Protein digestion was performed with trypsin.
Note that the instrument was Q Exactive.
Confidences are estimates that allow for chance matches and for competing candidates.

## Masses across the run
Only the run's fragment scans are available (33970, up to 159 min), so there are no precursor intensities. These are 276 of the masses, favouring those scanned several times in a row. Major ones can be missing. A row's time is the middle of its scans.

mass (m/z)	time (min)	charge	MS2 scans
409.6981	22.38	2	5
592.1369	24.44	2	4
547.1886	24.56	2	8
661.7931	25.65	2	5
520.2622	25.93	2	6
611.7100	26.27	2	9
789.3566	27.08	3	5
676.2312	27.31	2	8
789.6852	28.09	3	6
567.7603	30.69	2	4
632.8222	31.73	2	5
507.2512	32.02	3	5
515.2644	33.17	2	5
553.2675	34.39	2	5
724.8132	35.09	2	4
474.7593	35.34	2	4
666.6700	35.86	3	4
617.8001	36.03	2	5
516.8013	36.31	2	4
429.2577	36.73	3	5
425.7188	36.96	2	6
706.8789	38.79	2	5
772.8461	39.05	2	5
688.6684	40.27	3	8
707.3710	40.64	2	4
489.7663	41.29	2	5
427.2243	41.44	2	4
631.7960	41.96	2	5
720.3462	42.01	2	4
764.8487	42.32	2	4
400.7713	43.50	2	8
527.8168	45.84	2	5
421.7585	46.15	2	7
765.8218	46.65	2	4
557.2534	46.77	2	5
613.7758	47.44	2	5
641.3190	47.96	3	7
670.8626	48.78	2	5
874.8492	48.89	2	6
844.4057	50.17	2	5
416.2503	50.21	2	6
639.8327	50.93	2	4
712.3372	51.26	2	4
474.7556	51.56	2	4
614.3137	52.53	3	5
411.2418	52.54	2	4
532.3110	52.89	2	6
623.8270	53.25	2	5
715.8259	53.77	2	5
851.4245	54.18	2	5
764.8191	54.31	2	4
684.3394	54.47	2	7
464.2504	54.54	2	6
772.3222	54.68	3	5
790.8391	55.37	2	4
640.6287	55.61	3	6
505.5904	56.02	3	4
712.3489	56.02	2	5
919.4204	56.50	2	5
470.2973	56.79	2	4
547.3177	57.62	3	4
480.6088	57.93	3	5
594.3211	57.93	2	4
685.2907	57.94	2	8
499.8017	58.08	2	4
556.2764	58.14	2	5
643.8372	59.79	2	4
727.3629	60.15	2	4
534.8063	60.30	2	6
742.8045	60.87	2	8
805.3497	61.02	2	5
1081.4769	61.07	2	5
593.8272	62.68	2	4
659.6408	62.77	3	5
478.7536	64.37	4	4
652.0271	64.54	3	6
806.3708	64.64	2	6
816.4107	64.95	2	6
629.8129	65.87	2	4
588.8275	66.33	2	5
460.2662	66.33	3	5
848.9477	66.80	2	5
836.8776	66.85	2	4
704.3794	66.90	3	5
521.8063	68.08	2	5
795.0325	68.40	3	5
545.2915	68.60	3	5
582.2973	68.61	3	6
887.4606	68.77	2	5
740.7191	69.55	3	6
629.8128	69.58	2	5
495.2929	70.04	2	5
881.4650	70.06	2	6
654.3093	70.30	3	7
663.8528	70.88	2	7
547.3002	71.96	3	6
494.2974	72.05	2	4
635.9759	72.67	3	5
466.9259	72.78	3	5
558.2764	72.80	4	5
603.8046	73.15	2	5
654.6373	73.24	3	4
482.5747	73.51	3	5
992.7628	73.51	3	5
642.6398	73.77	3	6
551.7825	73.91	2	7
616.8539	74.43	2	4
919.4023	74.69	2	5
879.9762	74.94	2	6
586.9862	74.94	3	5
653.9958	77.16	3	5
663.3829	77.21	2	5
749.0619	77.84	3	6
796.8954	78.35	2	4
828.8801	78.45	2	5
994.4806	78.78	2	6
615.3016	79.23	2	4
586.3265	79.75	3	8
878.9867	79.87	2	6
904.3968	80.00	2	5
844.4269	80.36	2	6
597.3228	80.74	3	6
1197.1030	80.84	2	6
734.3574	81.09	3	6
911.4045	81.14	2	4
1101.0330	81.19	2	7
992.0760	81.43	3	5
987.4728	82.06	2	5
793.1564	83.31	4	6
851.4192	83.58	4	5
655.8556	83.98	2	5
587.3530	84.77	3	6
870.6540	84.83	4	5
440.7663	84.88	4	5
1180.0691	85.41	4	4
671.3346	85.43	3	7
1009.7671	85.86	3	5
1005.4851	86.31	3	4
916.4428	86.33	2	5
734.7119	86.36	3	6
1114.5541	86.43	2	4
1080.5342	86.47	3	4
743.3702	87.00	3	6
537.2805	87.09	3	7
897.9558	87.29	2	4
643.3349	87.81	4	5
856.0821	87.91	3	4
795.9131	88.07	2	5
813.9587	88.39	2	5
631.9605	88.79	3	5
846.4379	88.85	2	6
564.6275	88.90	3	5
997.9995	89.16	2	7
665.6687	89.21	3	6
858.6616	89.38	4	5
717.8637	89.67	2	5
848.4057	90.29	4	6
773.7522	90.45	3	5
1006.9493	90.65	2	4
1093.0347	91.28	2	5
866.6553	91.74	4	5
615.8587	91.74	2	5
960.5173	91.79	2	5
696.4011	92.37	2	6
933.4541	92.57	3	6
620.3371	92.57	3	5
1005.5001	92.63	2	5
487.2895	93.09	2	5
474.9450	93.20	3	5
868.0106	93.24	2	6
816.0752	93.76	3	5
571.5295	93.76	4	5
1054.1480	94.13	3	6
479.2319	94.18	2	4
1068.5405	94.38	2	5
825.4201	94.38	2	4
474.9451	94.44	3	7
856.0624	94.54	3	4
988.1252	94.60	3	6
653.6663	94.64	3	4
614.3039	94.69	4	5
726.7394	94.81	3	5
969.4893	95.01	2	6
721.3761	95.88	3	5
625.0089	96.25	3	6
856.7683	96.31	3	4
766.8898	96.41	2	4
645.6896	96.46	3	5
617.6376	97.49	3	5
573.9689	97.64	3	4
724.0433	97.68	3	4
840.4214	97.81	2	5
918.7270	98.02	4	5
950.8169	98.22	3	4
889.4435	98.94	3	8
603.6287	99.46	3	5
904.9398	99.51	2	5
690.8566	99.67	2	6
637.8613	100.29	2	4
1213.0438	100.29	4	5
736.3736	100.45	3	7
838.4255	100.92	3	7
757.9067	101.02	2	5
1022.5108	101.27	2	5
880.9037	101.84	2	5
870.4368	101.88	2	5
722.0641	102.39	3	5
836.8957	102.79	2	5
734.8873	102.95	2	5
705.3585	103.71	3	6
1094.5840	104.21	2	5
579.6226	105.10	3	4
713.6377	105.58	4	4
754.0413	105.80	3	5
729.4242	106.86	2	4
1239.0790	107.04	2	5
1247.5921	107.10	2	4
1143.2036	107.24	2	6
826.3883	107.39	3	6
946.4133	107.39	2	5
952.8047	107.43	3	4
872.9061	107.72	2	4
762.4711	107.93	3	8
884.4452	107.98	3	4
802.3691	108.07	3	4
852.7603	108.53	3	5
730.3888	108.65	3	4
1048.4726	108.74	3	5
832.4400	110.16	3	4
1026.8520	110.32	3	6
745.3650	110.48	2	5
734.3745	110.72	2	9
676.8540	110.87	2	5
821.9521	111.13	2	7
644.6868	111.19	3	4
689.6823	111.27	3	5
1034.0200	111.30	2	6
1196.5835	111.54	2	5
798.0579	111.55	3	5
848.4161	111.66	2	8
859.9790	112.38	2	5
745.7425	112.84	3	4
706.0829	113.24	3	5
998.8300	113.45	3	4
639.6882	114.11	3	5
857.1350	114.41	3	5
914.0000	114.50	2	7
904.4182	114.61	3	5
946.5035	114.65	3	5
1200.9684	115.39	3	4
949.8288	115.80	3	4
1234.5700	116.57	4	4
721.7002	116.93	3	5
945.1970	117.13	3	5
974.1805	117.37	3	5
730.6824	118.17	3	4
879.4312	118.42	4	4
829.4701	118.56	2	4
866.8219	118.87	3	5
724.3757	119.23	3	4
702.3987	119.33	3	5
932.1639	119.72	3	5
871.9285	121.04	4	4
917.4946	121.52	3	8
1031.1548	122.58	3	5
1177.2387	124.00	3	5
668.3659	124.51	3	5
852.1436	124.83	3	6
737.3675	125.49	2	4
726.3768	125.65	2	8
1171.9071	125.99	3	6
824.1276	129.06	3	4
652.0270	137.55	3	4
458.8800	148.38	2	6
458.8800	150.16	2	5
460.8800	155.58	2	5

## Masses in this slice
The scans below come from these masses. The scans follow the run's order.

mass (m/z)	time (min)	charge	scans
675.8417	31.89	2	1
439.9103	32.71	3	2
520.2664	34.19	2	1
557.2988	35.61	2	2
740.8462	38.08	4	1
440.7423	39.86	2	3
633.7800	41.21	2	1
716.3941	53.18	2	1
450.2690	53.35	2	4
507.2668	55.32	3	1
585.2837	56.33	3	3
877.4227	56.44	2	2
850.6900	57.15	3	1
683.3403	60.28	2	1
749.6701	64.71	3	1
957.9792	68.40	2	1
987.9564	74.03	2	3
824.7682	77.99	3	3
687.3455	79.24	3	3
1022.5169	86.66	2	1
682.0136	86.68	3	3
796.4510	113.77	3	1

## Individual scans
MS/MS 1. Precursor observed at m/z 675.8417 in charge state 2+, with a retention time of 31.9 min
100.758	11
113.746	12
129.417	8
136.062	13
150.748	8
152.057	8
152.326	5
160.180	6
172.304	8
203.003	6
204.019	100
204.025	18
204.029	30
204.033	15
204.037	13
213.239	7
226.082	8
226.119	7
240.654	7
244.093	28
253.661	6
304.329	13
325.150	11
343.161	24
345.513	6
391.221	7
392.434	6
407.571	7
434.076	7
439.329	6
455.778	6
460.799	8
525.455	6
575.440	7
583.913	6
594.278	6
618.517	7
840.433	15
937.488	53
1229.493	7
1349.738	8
First choice: ENVAPPQPQNTR, probability 0.85; else none of these, probability 0.15
Interpreted peaks: 226.08 = b2-H2O, 244.09 = b2, 325.15 = b3-H2O, 343.16 = b3, 840.43 = y7, 937.49 = y8

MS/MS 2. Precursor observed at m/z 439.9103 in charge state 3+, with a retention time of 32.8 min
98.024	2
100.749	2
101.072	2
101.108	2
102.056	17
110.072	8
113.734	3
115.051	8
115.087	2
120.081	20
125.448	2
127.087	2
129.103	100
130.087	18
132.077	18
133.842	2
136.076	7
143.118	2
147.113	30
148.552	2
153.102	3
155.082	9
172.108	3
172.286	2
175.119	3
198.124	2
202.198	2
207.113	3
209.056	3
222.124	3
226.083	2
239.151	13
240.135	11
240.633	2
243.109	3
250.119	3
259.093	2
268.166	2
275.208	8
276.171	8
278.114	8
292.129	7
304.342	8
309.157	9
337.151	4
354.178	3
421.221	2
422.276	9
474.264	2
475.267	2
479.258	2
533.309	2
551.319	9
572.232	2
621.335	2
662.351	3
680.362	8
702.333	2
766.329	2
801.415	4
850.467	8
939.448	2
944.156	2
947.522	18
First choice: NQKPGLEEFKK, probability 0.99
Interpreted peaks: 101.07 = imm. Q, 101.11 = imm. K, 102.06 = imm. E, 120.08 = imm. F, 129.10 = y1-H2O, 130.09 = y1-NH3, 147.11 = y1, 226.08 = b2-NH3, 243.11 = b2, 268.17 = internal-PGL, 275.21 = y2, 354.18 = b3-NH3, 422.28 = y3, 474.26 = y8++, 533.31 = y4-H2O, 551.32 = y4, 621.34 = b6-NH3, 662.35 = y5-H2O, 680.36 = y5, 850.47 = y7, 947.52 = y8

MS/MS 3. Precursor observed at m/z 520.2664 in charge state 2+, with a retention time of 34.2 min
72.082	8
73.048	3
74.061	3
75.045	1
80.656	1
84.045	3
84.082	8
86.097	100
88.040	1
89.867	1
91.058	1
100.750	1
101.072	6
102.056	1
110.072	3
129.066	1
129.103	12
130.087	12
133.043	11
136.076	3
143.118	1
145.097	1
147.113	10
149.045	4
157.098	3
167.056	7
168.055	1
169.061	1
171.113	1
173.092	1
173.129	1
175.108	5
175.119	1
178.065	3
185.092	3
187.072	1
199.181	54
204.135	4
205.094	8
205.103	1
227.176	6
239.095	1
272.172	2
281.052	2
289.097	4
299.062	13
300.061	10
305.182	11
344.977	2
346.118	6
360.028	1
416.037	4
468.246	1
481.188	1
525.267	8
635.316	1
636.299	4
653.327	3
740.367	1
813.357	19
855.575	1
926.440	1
First choice: LIC(cam)QGYTGK, probability 0.99
Interpreted peaks: 74.06 = imm. T, 84.05 = imm. Q-NH3, 84.08 = imm. K-NH3, 86.10 = imm. L/I, 101.07 = imm. Q, 129.10 = y1-H2O, 130.09 = y1-NH3, 133.04 = imm. C(cam), 136.08 = imm. Y, 147.11 = y1, 199.18 = a2, 204.14 = y2, 227.18 = b2, 289.10 = internal-C(cam)Q, 305.18 = y3, 346.12 = internal-C(cam)QG, 468.25 = y4, 525.27 = y5, 635.32 = y6-H2O, 636.30 = y6-NH3, 653.33 = y6, 813.36 = y7, 926.44 = y8

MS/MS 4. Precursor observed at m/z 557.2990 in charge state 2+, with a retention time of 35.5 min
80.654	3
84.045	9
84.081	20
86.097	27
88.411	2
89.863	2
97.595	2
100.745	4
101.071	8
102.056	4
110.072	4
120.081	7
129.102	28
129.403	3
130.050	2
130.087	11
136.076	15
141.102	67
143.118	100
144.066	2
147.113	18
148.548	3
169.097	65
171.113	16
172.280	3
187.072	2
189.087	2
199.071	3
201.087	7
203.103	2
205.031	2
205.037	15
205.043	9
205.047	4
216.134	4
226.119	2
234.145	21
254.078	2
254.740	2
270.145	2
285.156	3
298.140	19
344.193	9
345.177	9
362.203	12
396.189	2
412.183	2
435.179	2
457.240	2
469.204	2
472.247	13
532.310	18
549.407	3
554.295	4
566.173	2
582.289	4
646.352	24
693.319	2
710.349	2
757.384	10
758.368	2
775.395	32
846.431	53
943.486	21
First choice: GIPAENGIQSK, probability 0.99
Interpreted peaks: 84.05 = imm. E-H2O, 84.08 = imm. K-NH3, 86.10 = imm. L/I, 101.07 = imm. Q, 102.06 = imm. E, 129.10 = y1-H2O, 130.09 = y1-NH3, 141.10 = internal-PA-CO, 143.12 = a2, 147.11 = y1, 169.10 = internal-PA, 171.11 = b2, 201.09 = internal-AE, 216.13 = y2-H2O, 234.15 = y2, 285.16 = internal-NGI, 298.14 = internal-PAE, 344.19 = y3-H2O, 345.18 = y3-NH3, 362.20 = y3, 412.18 = internal-PAEN, 469.20 = internal-PAENG, 472.25 = y9++, 532.31 = y5, 554.30 = a6, 582.29 = b6, 646.35 = y6, 757.38 = y7-H2O, 758.37 = y7-NH3, 775.40 = y7, 846.43 = y8, 943.49 = y9

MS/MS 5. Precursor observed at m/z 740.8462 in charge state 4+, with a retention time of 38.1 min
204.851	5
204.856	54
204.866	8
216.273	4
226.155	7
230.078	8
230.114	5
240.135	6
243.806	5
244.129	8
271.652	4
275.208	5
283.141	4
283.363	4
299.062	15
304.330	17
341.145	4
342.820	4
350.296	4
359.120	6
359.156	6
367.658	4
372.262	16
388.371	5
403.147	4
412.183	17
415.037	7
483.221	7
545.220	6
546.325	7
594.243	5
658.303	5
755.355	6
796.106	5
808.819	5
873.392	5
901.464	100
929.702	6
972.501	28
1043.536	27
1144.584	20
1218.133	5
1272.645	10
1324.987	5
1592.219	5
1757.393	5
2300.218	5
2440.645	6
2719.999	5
First choice: IKDDGETNANDEASVEGATAAPEESSPKK, probability 0.90
Interpreted peaks: 226.16 = internal-PK, 230.08 = internal-ND, 230.11 = internal-GAT, 240.14 = internal-AAP, 244.13 = internal-KD, 275.21 = y2, 359.12 = internal-NDE, 359.16 = internal-KDD, 372.26 = y3, 403.15 = internal-DGET, 546.33 = y5, 658.30 = b6, 873.39 = b8, 901.46 = y8, 972.50 = y9, 1043.54 = y10, 1144.58 = y11, 1272.65 = y13

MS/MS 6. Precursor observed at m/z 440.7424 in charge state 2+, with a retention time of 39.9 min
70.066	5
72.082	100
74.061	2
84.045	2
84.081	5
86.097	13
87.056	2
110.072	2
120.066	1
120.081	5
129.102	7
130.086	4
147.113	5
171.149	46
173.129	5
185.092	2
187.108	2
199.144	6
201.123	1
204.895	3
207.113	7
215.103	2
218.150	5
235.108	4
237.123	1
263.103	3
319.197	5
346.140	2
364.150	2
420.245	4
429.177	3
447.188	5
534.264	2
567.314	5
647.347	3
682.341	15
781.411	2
First choice: VVDFTTAK, probability 0.99
Interpreted peaks: 72.08 = imm. V, 74.06 = imm. T, 84.08 = imm. K-NH3, 120.08 = imm. F, 129.10 = y1-H2O, 130.09 = y1-NH3, 147.11 = y1, 171.15 = a2, 187.11 = internal-VD-CO, 199.14 = b2, 201.12 = y2-NH3, 215.10 = internal-VD, 218.15 = y2, 235.11 = internal-DF-CO, 263.10 = internal-DF, 319.20 = y3, 346.14 = internal-DFT-H2O, 364.15 = internal-DFT, 420.25 = y4, 567.31 = y5, 682.34 = y6, 781.41 = y7

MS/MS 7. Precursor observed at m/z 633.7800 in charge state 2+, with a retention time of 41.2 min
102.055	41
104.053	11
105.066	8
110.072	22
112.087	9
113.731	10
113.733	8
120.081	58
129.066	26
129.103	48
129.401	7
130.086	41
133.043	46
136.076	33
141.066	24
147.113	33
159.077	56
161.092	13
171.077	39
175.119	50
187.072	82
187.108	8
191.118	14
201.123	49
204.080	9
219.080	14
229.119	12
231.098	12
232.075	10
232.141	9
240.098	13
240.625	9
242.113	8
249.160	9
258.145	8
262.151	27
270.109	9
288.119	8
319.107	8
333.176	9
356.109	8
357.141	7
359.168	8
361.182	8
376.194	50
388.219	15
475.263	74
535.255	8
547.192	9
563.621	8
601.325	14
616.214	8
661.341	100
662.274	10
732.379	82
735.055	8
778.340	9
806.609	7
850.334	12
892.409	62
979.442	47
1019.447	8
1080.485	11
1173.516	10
First choice: GETSC(cam)AWVNSR, probability 0.99
Interpreted peaks: 102.06 = imm. E, 112.09 = imm. R-NH3, 133.04 = imm. C(cam), 159.08 = a2, 175.12 = y1, 187.07 = b2, 204.08 = internal-C(cam)A-CO, 231.10 = internal-ET, 232.08 = internal-C(cam)A, 262.15 = y2, 270.11 = b3-H2O, 288.12 = b3, 319.11 = internal-SC(cam)A, 357.14 = b4-H2O, 359.17 = y3-NH3, 376.19 = y3, 475.26 = y4, 661.34 = y5, 732.38 = y6, 892.41 = y7, 979.44 = y8, 1080.49 = y9

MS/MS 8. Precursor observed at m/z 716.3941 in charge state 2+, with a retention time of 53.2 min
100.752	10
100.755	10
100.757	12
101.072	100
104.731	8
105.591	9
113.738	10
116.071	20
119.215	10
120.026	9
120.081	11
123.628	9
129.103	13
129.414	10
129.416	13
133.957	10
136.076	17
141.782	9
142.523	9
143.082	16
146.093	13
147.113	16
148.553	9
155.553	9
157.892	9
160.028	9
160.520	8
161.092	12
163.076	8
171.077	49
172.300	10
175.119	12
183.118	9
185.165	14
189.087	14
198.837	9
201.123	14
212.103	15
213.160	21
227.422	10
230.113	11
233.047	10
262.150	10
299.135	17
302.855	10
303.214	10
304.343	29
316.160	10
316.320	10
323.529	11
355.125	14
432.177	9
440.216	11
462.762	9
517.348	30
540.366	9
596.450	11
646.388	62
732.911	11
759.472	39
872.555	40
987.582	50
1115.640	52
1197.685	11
First choice: STQQDLIETIRK, probability 0.99
Interpreted peaks: 101.07 = imm. Q, 129.10 = y1-H2O, 147.11 = y1, 161.09 = a2, 171.08 = b2-H2O, 189.09 = b2, 299.14 = b3-H2O, 303.21 = y2, 517.35 = y4, 646.39 = y5, 759.47 = y6, 872.56 = y7, 987.58 = y8, 1115.64 = y9

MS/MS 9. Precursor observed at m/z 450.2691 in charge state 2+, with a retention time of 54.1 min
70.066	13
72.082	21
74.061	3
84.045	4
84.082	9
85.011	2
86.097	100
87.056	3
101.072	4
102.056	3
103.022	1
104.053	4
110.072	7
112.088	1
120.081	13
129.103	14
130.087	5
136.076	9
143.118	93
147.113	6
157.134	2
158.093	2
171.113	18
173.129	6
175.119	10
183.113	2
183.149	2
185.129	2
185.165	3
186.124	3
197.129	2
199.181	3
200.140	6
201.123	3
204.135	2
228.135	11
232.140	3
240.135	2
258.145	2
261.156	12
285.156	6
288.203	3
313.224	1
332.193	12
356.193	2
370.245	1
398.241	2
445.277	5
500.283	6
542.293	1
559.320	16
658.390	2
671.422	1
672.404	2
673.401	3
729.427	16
First choice: GLGINIAGGK, probability 0.99
Interpreted peaks: 84.08 = imm. K-NH3, 86.10 = imm. L/I, 87.06 = imm. N, 129.10 = y1-H2O, 130.09 = y1-NH3, 143.12 = a2, 147.11 = y1, 157.13 = internal-IA-CO, 171.11 = b2, 185.13 = internal-IA, 186.12 = y2-H2O, 200.14 = a3, 204.14 = y2, 228.14 = b3, 261.16 = y3, 285.16 = internal-GIN, 332.19 = y4, 356.19 = internal-NIAG, 398.24 = internal-LGIN, 445.28 = y5, 542.29 = y6-NH3, 559.32 = y6, 672.40 = y7, 729.43 = y8

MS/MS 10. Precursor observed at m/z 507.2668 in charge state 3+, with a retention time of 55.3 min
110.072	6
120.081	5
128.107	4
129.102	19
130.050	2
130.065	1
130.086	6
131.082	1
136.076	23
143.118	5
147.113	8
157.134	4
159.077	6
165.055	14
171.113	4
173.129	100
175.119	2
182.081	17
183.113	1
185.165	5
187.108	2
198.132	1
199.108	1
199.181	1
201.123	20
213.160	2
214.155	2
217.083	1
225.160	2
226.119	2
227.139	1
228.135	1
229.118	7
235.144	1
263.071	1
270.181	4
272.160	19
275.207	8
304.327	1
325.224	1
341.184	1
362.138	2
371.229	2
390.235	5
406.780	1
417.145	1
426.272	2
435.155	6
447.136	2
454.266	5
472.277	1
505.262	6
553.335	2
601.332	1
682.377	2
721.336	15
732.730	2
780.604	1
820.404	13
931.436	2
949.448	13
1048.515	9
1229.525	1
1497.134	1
First choice: SLTGLVEVSEDDKK, probability 0.99
Interpreted peaks: 129.10 = y1-H2O, 130.09 = y1-NH3, 131.08 = internal-TG-CO, 143.12 = internal-GL-CO, 147.11 = y1, 159.08 = internal-TG, 171.11 = internal-GL, 173.13 = a2, 183.11 = b2-H2O, 185.17 = internal-LV-CO, 187.11 = y3-NH3++, 201.12 = b2, 213.16 = internal-LV, 217.08 = internal-SE, 229.12 = internal-VE, 270.18 = internal-GLV, 272.16 = internal-LTG, 275.21 = y2, 341.18 = b4-H2O, 371.23 = internal-TGLV, 390.24 = y3, 447.14 = internal-SEDD, 454.27 = b5-H2O, 472.28 = b5, 505.26 = y4, 553.34 = b6-H2O, 682.38 = b7-H2O, 721.34 = y6, 820.40 = y7, 931.44 = y8-H2O, 949.45 = y8, 1048.52 = y9

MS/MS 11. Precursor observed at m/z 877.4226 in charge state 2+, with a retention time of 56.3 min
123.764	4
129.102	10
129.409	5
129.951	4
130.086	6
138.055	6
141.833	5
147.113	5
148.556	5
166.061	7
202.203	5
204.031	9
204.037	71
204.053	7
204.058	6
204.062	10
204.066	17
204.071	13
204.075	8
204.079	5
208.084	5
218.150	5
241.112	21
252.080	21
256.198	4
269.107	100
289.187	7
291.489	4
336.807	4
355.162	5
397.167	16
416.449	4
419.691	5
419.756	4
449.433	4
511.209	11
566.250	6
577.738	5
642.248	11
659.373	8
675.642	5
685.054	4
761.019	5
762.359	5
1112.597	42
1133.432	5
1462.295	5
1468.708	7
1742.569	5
First choice: MHQNMPQEVLQEAAK, probability 0.99
Interpreted peaks: 129.10 = y1-H2O, 130.09 = y1-NH3, 147.11 = y1, 218.15 = y2, 241.11 = a2, 269.11 = b2, 289.19 = y3, 355.16 = internal-PQE, 397.17 = b3, 511.21 = b4, 642.25 = b5, 659.37 = y6, 1112.60 = y10, 1468.71 = y13-NH3

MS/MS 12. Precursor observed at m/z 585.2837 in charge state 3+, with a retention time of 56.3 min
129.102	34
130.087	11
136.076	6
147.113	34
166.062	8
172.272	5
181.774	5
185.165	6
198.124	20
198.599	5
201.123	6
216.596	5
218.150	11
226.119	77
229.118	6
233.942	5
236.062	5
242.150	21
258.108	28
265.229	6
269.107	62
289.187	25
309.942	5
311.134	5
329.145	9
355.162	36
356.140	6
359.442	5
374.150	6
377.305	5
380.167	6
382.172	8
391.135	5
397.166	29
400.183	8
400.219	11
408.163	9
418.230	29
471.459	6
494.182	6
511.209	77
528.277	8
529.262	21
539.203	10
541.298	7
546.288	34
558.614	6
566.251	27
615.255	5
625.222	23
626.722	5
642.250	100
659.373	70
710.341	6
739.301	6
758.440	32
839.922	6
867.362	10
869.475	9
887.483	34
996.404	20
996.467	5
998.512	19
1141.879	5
The same neutral mass as scan 11, in a different charge state and at about the same time. Shared peaks include scan 11's b2, b3, b4, b5, y1, y2, y3 and y6.
First choice: MHQNMPQEVLQEAAK, probability 0.99
Interpreted peaks: 129.10 = y1-H2O, 130.09 = y1-NH3, 147.11 = y1, 198.12 = internal-PQ-CO, 201.12 = y2-NH3, 218.15 = y2, 226.12 = internal-PQ, 229.12 = internal-EV, 242.15 = internal-LQ, 258.11 = internal-QE, 269.11 = b2, 289.19 = y3, 311.13 = internal-QEA-H2O, 329.15 = internal-QEA, 355.16 = internal-PQE, 374.15 = internal-QNM, 380.17 = internal-HQN, 397.17 = b3, 400.18 = internal-QEAA, 400.22 = y4-H2O, 418.23 = y4, 494.18 = b4-NH3, 511.21 = b4, 528.28 = y5-H2O, 529.26 = y5-NH3, 546.29 = y5, 625.22 = b5-NH3, 642.25 = b5, 659.37 = y6, 739.30 = b6, 758.44 = y7, 867.36 = b7, 869.48 = y8-H2O, 887.48 = y8, 996.40 = b8, 998.51 = y9-NH3

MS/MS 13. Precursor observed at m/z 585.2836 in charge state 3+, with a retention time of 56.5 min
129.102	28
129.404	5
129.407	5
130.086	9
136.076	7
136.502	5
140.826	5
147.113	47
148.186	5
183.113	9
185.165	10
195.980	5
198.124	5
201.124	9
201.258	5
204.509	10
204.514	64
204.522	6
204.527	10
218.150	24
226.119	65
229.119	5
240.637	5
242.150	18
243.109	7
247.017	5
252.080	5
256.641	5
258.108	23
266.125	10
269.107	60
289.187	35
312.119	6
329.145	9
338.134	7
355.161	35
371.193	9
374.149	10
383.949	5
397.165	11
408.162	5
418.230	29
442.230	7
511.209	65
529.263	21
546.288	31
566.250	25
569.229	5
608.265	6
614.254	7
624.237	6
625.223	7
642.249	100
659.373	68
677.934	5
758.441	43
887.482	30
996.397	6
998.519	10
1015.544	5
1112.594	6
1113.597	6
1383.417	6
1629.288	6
The same precursor as scan 12 and at about the same time. Recurring here: that scan's y1, y2, y3, y4, y5, y6, y7 and y8.
First choice: MHQNMPQEVLQEAAK, probability 0.99
Interpreted peaks: 129.10 = y1-H2O, 130.09 = y1-NH3, 147.11 = y1, 198.12 = internal-PQ-CO, 201.12 = y2-NH3, 218.15 = y2, 226.12 = internal-PQ, 229.12 = internal-EV, 242.15 = internal-LQ, 243.11 = internal-QN, 258.11 = internal-QE, 266.13 = internal-HQ, 269.11 = b2, 289.19 = y3, 329.15 = internal-QEA, 355.16 = internal-PQE, 371.19 = internal-LQE, 374.15 = internal-QNM, 397.17 = b3, 418.23 = y4, 442.23 = internal-LQEA, 511.21 = b4, 529.26 = y5-NH3, 546.29 = y5, 614.25 = a5, 624.24 = b5-H2O, 625.22 = b5-NH3, 642.25 = b5, 659.37 = y6, 758.44 = y7, 887.48 = y8, 996.40 = b8, 998.52 = y9-NH3, 1015.54 = y9, 1112.59 = y10, 1113.60 = y10 isotope

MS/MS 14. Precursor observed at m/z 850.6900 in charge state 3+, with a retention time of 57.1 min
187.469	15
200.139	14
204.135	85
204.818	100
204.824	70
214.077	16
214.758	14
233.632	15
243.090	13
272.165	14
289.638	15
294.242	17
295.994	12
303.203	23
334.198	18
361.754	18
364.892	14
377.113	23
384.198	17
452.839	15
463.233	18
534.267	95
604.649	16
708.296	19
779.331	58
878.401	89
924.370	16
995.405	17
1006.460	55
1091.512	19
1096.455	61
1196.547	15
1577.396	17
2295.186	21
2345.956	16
First choice: RDGSYEAVQC(cam)DTATADC(cam)WC(cam)VGK at M+1, probability 0.90
Interpreted peaks: 204.14 = y2, 303.20 = y3, 377.11 = internal-C(cam)DT, 463.23 = y4, 708.30 = b6, 779.33 = b7, 878.40 = b8, 924.37 = y7, 995.41 = y8, 1006.46 = b9, 1096.46 = y9

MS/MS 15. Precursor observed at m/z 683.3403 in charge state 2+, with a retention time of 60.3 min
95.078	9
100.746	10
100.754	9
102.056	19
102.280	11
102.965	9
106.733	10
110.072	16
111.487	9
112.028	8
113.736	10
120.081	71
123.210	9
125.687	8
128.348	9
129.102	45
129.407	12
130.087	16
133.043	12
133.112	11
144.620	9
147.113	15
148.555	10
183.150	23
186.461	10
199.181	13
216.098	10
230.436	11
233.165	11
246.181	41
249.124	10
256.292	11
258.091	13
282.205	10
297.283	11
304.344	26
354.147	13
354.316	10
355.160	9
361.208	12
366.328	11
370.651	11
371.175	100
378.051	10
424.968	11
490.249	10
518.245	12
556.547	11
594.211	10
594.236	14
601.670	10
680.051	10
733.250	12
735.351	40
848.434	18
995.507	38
First choice: C(cam)PIFIGSTEDVK, probability 0.99
Interpreted peaks: 102.06 = imm. E, 120.08 = imm. F, 129.10 = y1-H2O, 130.09 = y1-NH3, 133.04 = a1, 147.11 = y1, 246.18 = y2, 258.09 = b2, 361.21 = y3, 371.18 = b3, 490.25 = y4, 518.25 = b4, 735.35 = y7, 848.43 = y8, 995.51 = y9

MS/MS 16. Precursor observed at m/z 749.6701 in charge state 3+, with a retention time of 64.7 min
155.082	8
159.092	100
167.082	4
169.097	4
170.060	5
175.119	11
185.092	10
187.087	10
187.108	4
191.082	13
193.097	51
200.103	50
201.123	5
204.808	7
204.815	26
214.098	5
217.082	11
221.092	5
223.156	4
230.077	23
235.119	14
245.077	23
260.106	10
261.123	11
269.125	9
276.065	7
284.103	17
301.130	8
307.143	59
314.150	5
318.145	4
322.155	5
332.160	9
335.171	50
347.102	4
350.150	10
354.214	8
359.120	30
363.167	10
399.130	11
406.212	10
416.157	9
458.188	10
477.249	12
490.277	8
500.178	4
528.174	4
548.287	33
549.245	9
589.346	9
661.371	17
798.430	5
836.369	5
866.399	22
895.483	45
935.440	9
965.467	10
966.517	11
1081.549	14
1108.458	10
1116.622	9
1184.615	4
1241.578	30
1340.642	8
First choice: AAGYWNDEVC(cam)DAPHIAAVC(cam)K, probability 0.99
Interpreted peaks: 159.09 = imm. W, 169.10 = internal-AP, 193.10 = internal-GY-CO, 200.10 = b3, 217.08 = internal-DE-CO, 221.09 = internal-GY, 230.08 = internal-ND, 235.12 = internal-PH, 245.08 = internal-DE, 260.11 = internal-VC(cam), 276.07 = internal-C(cam)D, 301.13 = internal-WN, 307.14 = y2, 322.16 = internal-YW-CO, 335.17 = a4, 347.10 = internal-C(cam)DA, 350.15 = internal-YW, 359.12 = internal-NDE, 363.17 = b4, 406.21 = y3, 416.16 = internal-WND, 458.19 = internal-NDEV, 477.25 = y4, 490.28 = internal-PHIAA, 548.29 = y5, 549.25 = b5, 589.35 = internal-PHIAAV, 661.37 = y6, 798.43 = y7, 895.48 = y8, 966.52 = y9, 1081.55 = y10, 1241.58 = y11, 1340.64 = y12

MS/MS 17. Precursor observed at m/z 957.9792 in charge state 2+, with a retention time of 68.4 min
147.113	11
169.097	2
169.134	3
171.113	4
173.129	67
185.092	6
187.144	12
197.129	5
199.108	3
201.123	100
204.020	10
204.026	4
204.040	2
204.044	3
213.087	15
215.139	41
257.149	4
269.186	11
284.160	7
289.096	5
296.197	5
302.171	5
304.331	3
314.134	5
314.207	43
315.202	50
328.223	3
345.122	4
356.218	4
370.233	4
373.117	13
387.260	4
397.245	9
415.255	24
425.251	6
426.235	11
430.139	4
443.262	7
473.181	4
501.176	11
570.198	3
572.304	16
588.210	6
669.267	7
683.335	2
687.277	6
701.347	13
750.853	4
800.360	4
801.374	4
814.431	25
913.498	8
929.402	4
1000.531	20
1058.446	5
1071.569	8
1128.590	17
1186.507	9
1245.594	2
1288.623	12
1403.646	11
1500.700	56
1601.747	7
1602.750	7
First choice: SLLTPDC(cam)GASVLEEQPAK, probability 0.99
Interpreted peaks: 147.11 = y1, 169.10 = internal-PA, 171.11 = internal-TP-CO, 173.13 = a2, 185.09 = internal-PD-CO, 187.14 = internal-LT-CO, 197.13 = internal-LT-H2O, 199.11 = internal-TP, 201.12 = b2, 213.09 = internal-PD, 215.14 = internal-LT, 289.10 = internal-C(cam)GA, 296.20 = b3-H2O, 314.13 = internal-TPD, 314.21 = b3, 315.20 = y3, 328.22 = internal-LLT, 373.12 = internal-PDC(cam), 387.26 = a4, 397.25 = b4-H2O, 415.26 = b4, 425.25 = y4-H2O, 426.24 = y4-NH3, 430.14 = internal-PDC(cam)G, 443.26 = y4, 501.18 = internal-PDC(cam)GA, 572.30 = y5, 588.21 = internal-PDC(cam)GAS, 683.34 = y6-H2O, 701.35 = y6, 750.85 = y14++, 801.37 = y15++, 814.43 = y7, 913.50 = y8, 1000.53 = y9, 1071.57 = y10, 1128.59 = y11, 1288.62 = y12, 1403.65 = y13, 1500.70 = y14, 1601.75 = y15, 1602.75 = y15 isotope

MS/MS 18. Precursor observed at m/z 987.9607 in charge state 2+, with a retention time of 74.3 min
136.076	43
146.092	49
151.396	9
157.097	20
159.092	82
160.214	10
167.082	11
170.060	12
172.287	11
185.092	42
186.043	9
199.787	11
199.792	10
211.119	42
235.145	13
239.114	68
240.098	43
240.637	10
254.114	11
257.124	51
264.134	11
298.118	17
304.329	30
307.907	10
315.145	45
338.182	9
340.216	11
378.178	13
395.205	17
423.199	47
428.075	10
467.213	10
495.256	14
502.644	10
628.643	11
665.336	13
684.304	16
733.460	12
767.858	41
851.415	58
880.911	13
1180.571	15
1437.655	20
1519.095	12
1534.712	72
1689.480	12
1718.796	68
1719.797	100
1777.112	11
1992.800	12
First choice: QQPSPPC(cam)LTDWGNVGYR, probability 0.99
Interpreted peaks: 136.08 = imm. Y, 157.10 = internal-VG, 159.09 = imm. W, 167.08 = internal-PS-H2O, 185.09 = internal-PS, 239.11 = b2-H2O, 240.10 = b2-NH3, 257.12 = b2, 338.18 = y2, 378.18 = y3-NH3, 395.21 = y3, 423.20 = b4-H2O, 665.34 = y6, 684.30 = internal-PPC(cam)LTD, 767.86 = y13++, 851.42 = y7, 1180.57 = y10, 1437.66 = y12, 1534.71 = y13, 1718.80 = y15, 1719.80 = y15 isotope

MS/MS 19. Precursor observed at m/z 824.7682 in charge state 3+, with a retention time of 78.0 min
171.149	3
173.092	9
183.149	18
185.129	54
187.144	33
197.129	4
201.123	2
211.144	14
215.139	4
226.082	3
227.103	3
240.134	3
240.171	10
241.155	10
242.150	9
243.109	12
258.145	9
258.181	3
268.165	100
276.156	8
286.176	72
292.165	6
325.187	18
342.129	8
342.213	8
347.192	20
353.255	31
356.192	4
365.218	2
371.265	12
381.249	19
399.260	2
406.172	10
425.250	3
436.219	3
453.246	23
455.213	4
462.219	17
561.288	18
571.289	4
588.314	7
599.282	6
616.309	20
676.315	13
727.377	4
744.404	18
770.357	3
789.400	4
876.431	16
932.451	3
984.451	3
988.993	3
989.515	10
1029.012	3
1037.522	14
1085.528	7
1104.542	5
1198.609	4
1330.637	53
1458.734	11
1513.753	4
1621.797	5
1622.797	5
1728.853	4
First choice: IATIPLNQYKPEDISLDVDAEK, probability 0.99
Interpreted peaks: 173.09 = internal-AT, 183.15 = internal-IP-CO, 185.13 = b2, 187.14 = internal-TI-CO, 197.13 = internal-TI-H2O, 201.12 = internal-IS, 211.14 = internal-IP, 215.14 = internal-TI, 227.10 = internal-PE, 243.11 = internal-NQ, 258.15 = y2-H2O, 258.18 = a3, 268.17 = b3-H2O, 276.16 = y2, 286.18 = b3, 292.17 = internal-YK, 325.19 = internal-PLN, 342.13 = internal-PED, 347.19 = y3, 356.19 = internal-LNQ, 371.27 = a4, 381.25 = b4-H2O, 399.26 = b4, 406.17 = internal-NQY, 453.25 = internal-PLNQ, 455.21 = internal-PEDI, 462.22 = y4, 561.29 = y5, 616.31 = internal-PLNQY, 676.32 = y6, 744.40 = internal-PLNQYK, 789.40 = y7, 876.43 = y8, 932.45 = y16++, 988.99 = y17++, 989.52 = y9, 1029.01 = y18-NH3++, 1037.52 = y18++, 1104.54 = y10, 1330.64 = y12, 1458.73 = y13, 1621.80 = y14, 1622.80 = y14 isotope

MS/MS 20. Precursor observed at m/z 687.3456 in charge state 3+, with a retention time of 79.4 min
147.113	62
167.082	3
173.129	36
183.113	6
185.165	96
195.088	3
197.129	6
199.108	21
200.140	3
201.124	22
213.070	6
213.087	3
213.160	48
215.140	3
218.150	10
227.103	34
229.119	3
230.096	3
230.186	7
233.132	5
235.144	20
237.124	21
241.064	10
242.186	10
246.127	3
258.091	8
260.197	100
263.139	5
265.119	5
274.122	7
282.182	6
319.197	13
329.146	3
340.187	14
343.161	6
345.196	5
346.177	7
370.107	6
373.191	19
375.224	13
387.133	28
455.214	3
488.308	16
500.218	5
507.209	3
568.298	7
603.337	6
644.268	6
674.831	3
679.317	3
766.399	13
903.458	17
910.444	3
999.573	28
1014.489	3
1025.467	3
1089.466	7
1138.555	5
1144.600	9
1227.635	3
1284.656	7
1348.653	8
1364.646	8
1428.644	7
First choice: VLC(cam)PELGM(ox)LQHYDIN(deam)LK, probability 0.99
Interpreted peaks: 147.11 = y1, 185.17 = a2, 199.11 = internal-PE-CO, 201.12 = internal-DI-CO, 213.16 = b2, 227.10 = internal-PE, 229.12 = internal-DI, 230.10 = internal-C(cam)P-CO, 242.19 = y2-H2O, 246.13 = internal-LC(cam)-CO, 258.09 = internal-C(cam)P, 260.20 = y2, 274.12 = internal-LC(cam), 340.19 = internal-PEL, 345.20 = a3, 373.19 = b3, 375.22 = y3, 387.13 = internal-C(cam)PE, 488.31 = y4, 500.22 = internal-LC(cam)PE, 507.21 = internal-YDIN(deam), 603.34 = y5, 674.83 = y11++, 766.40 = y6, 903.46 = y7, 1014.49 = y8-NH3, 1144.60 = y9, 1227.64 = y10-CH4SO, 1284.66 = y11-CH4SO, 1348.65 = y11

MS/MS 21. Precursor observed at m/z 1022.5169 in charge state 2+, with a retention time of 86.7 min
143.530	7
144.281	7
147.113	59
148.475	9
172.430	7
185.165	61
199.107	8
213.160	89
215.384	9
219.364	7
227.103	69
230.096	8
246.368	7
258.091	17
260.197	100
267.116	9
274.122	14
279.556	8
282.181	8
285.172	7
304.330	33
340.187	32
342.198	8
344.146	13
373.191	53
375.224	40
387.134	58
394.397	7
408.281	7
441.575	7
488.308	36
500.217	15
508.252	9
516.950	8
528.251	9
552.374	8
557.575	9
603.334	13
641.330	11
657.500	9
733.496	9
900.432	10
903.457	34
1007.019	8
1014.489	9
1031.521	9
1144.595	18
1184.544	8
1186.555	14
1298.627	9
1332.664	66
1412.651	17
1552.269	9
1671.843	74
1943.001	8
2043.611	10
Against scan 20, this peptide measures about 16.00 Da lighter. Recurring here: scan 20's b3, y1, y2, y3, y4, y5, y7 and y9. Moved by the same mass: scan 20's y11 to 1332.66.
First choice: VLC(cam)PELGMLQHYDIN(deam)LK, probability 0.99
Interpreted peaks: 147.11 = y1, 185.17 = a2, 199.11 = internal-PE-CO, 213.16 = b2, 227.10 = internal-PE, 230.10 = internal-C(cam)P-CO, 258.09 = internal-C(cam)P, 260.20 = y2, 274.12 = internal-LC(cam), 340.19 = internal-PEL, 344.15 = internal-DIN(deam), 373.19 = b3, 375.22 = y3, 387.13 = internal-C(cam)PE, 488.31 = y4, 500.22 = internal-LC(cam)PE, 528.25 = internal-PELGM, 603.33 = y5, 641.33 = internal-PELGML, 900.43 = b8, 903.46 = y7, 1014.49 = y8-NH3, 1031.52 = y8, 1144.60 = y9, 1332.66 = y11, 1671.84 = y14

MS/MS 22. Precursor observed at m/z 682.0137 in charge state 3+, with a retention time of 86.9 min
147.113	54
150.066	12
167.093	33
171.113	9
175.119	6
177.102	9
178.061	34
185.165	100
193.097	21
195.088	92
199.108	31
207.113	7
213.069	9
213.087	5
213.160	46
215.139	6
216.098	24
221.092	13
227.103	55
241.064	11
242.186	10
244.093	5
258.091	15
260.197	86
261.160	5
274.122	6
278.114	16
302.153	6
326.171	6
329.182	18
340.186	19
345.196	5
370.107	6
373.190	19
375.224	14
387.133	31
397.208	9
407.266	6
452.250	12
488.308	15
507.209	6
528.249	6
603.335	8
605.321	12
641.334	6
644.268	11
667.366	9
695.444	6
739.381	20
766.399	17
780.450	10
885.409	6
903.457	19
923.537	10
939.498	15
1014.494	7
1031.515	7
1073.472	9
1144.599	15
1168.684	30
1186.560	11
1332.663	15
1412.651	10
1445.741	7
Same neutral mass as scan 21, in a different charge state and at about the same time. Shared peaks include that scan's y2, y3, y4, y5, y7, y8, y9 and y11.
First choice: VLC(cam)PELGMLQHYDIN(deam)LK, probability 0.99
Interpreted peaks: 147.11 = y1, 185.17 = a2, 213.16 = b2, 242.19 = y2-H2O, 260.20 = y2, 302.15 = internal-LGM, 340.19 = internal-PEL, 345.20 = a3, 373.19 = b3, 375.22 = y3, 387.13 = internal-C(cam)PE, 397.21 = internal-PELG, 488.31 = y4, 507.21 = internal-YDIN(deam), 528.25 = internal-PELGM, 603.34 = y5, 641.33 = internal-PELGML, 766.40 = y6, 903.46 = y7, 1014.49 = y8-NH3, 1031.52 = y8, 1144.60 = y9, 1332.66 = y11, 1445.74 = y12

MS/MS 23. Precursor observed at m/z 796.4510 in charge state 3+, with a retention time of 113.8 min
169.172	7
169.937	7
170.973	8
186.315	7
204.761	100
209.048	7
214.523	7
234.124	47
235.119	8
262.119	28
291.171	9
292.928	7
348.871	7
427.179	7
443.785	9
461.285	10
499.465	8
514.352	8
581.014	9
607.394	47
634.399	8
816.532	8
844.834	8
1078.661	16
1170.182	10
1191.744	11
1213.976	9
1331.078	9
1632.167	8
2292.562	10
First choice: NFATNTLGTYILTSGLIPHLLK, probability 0.60; else none of these, probability 0.40
Interpreted peaks: 234.12 = a2, 262.12 = b2, 461.29 = internal-LIPH, 607.39 = y5, 816.53 = y7-NH3, 1078.66 = y10, 1191.74 = y11

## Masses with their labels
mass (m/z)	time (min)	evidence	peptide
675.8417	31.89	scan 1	ENVAPPQPQNTR
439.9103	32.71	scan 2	NQKPGLEEFKK
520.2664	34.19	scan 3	LIC(cam)QGYTGK
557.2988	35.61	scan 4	GIPAENGIQSK
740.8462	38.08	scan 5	IKDDGETNANDEASVEGATAAPEESSPKK
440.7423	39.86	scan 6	VVDFTTAK
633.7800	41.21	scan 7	GETSC(cam)AWVNSR
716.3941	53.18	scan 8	STQQDLIETIRK
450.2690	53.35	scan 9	GLGINIAGGK
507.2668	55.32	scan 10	SLTGLVEVSEDDKK
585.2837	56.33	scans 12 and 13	MHQNMPQEVLQEAAK
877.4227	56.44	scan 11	MHQNMPQEVLQEAAK
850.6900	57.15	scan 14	RDGSYEAVQC(cam)DTATADC(cam)WC(cam)VGK at M+1
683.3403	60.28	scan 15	C(cam)PIFIGSTEDVK
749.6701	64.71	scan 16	AAGYWNDEVC(cam)DAPHIAAVC(cam)K
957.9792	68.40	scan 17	SLLTPDC(cam)GASVLEEQPAK
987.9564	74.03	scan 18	QQPSPPC(cam)LTDWGNVGYR
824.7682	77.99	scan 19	IATIPLNQYKPEDISLDVDAEK
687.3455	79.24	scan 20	VLC(cam)PELGM(ox)LQHYDIN(deam)LK
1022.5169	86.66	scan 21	VLC(cam)PELGMLQHYDIN(deam)LK
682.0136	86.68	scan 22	VLC(cam)PELGMLQHYDIN(deam)LK
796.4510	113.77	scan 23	NFATNTLGTYILTSGLIPHLLK (uncertain)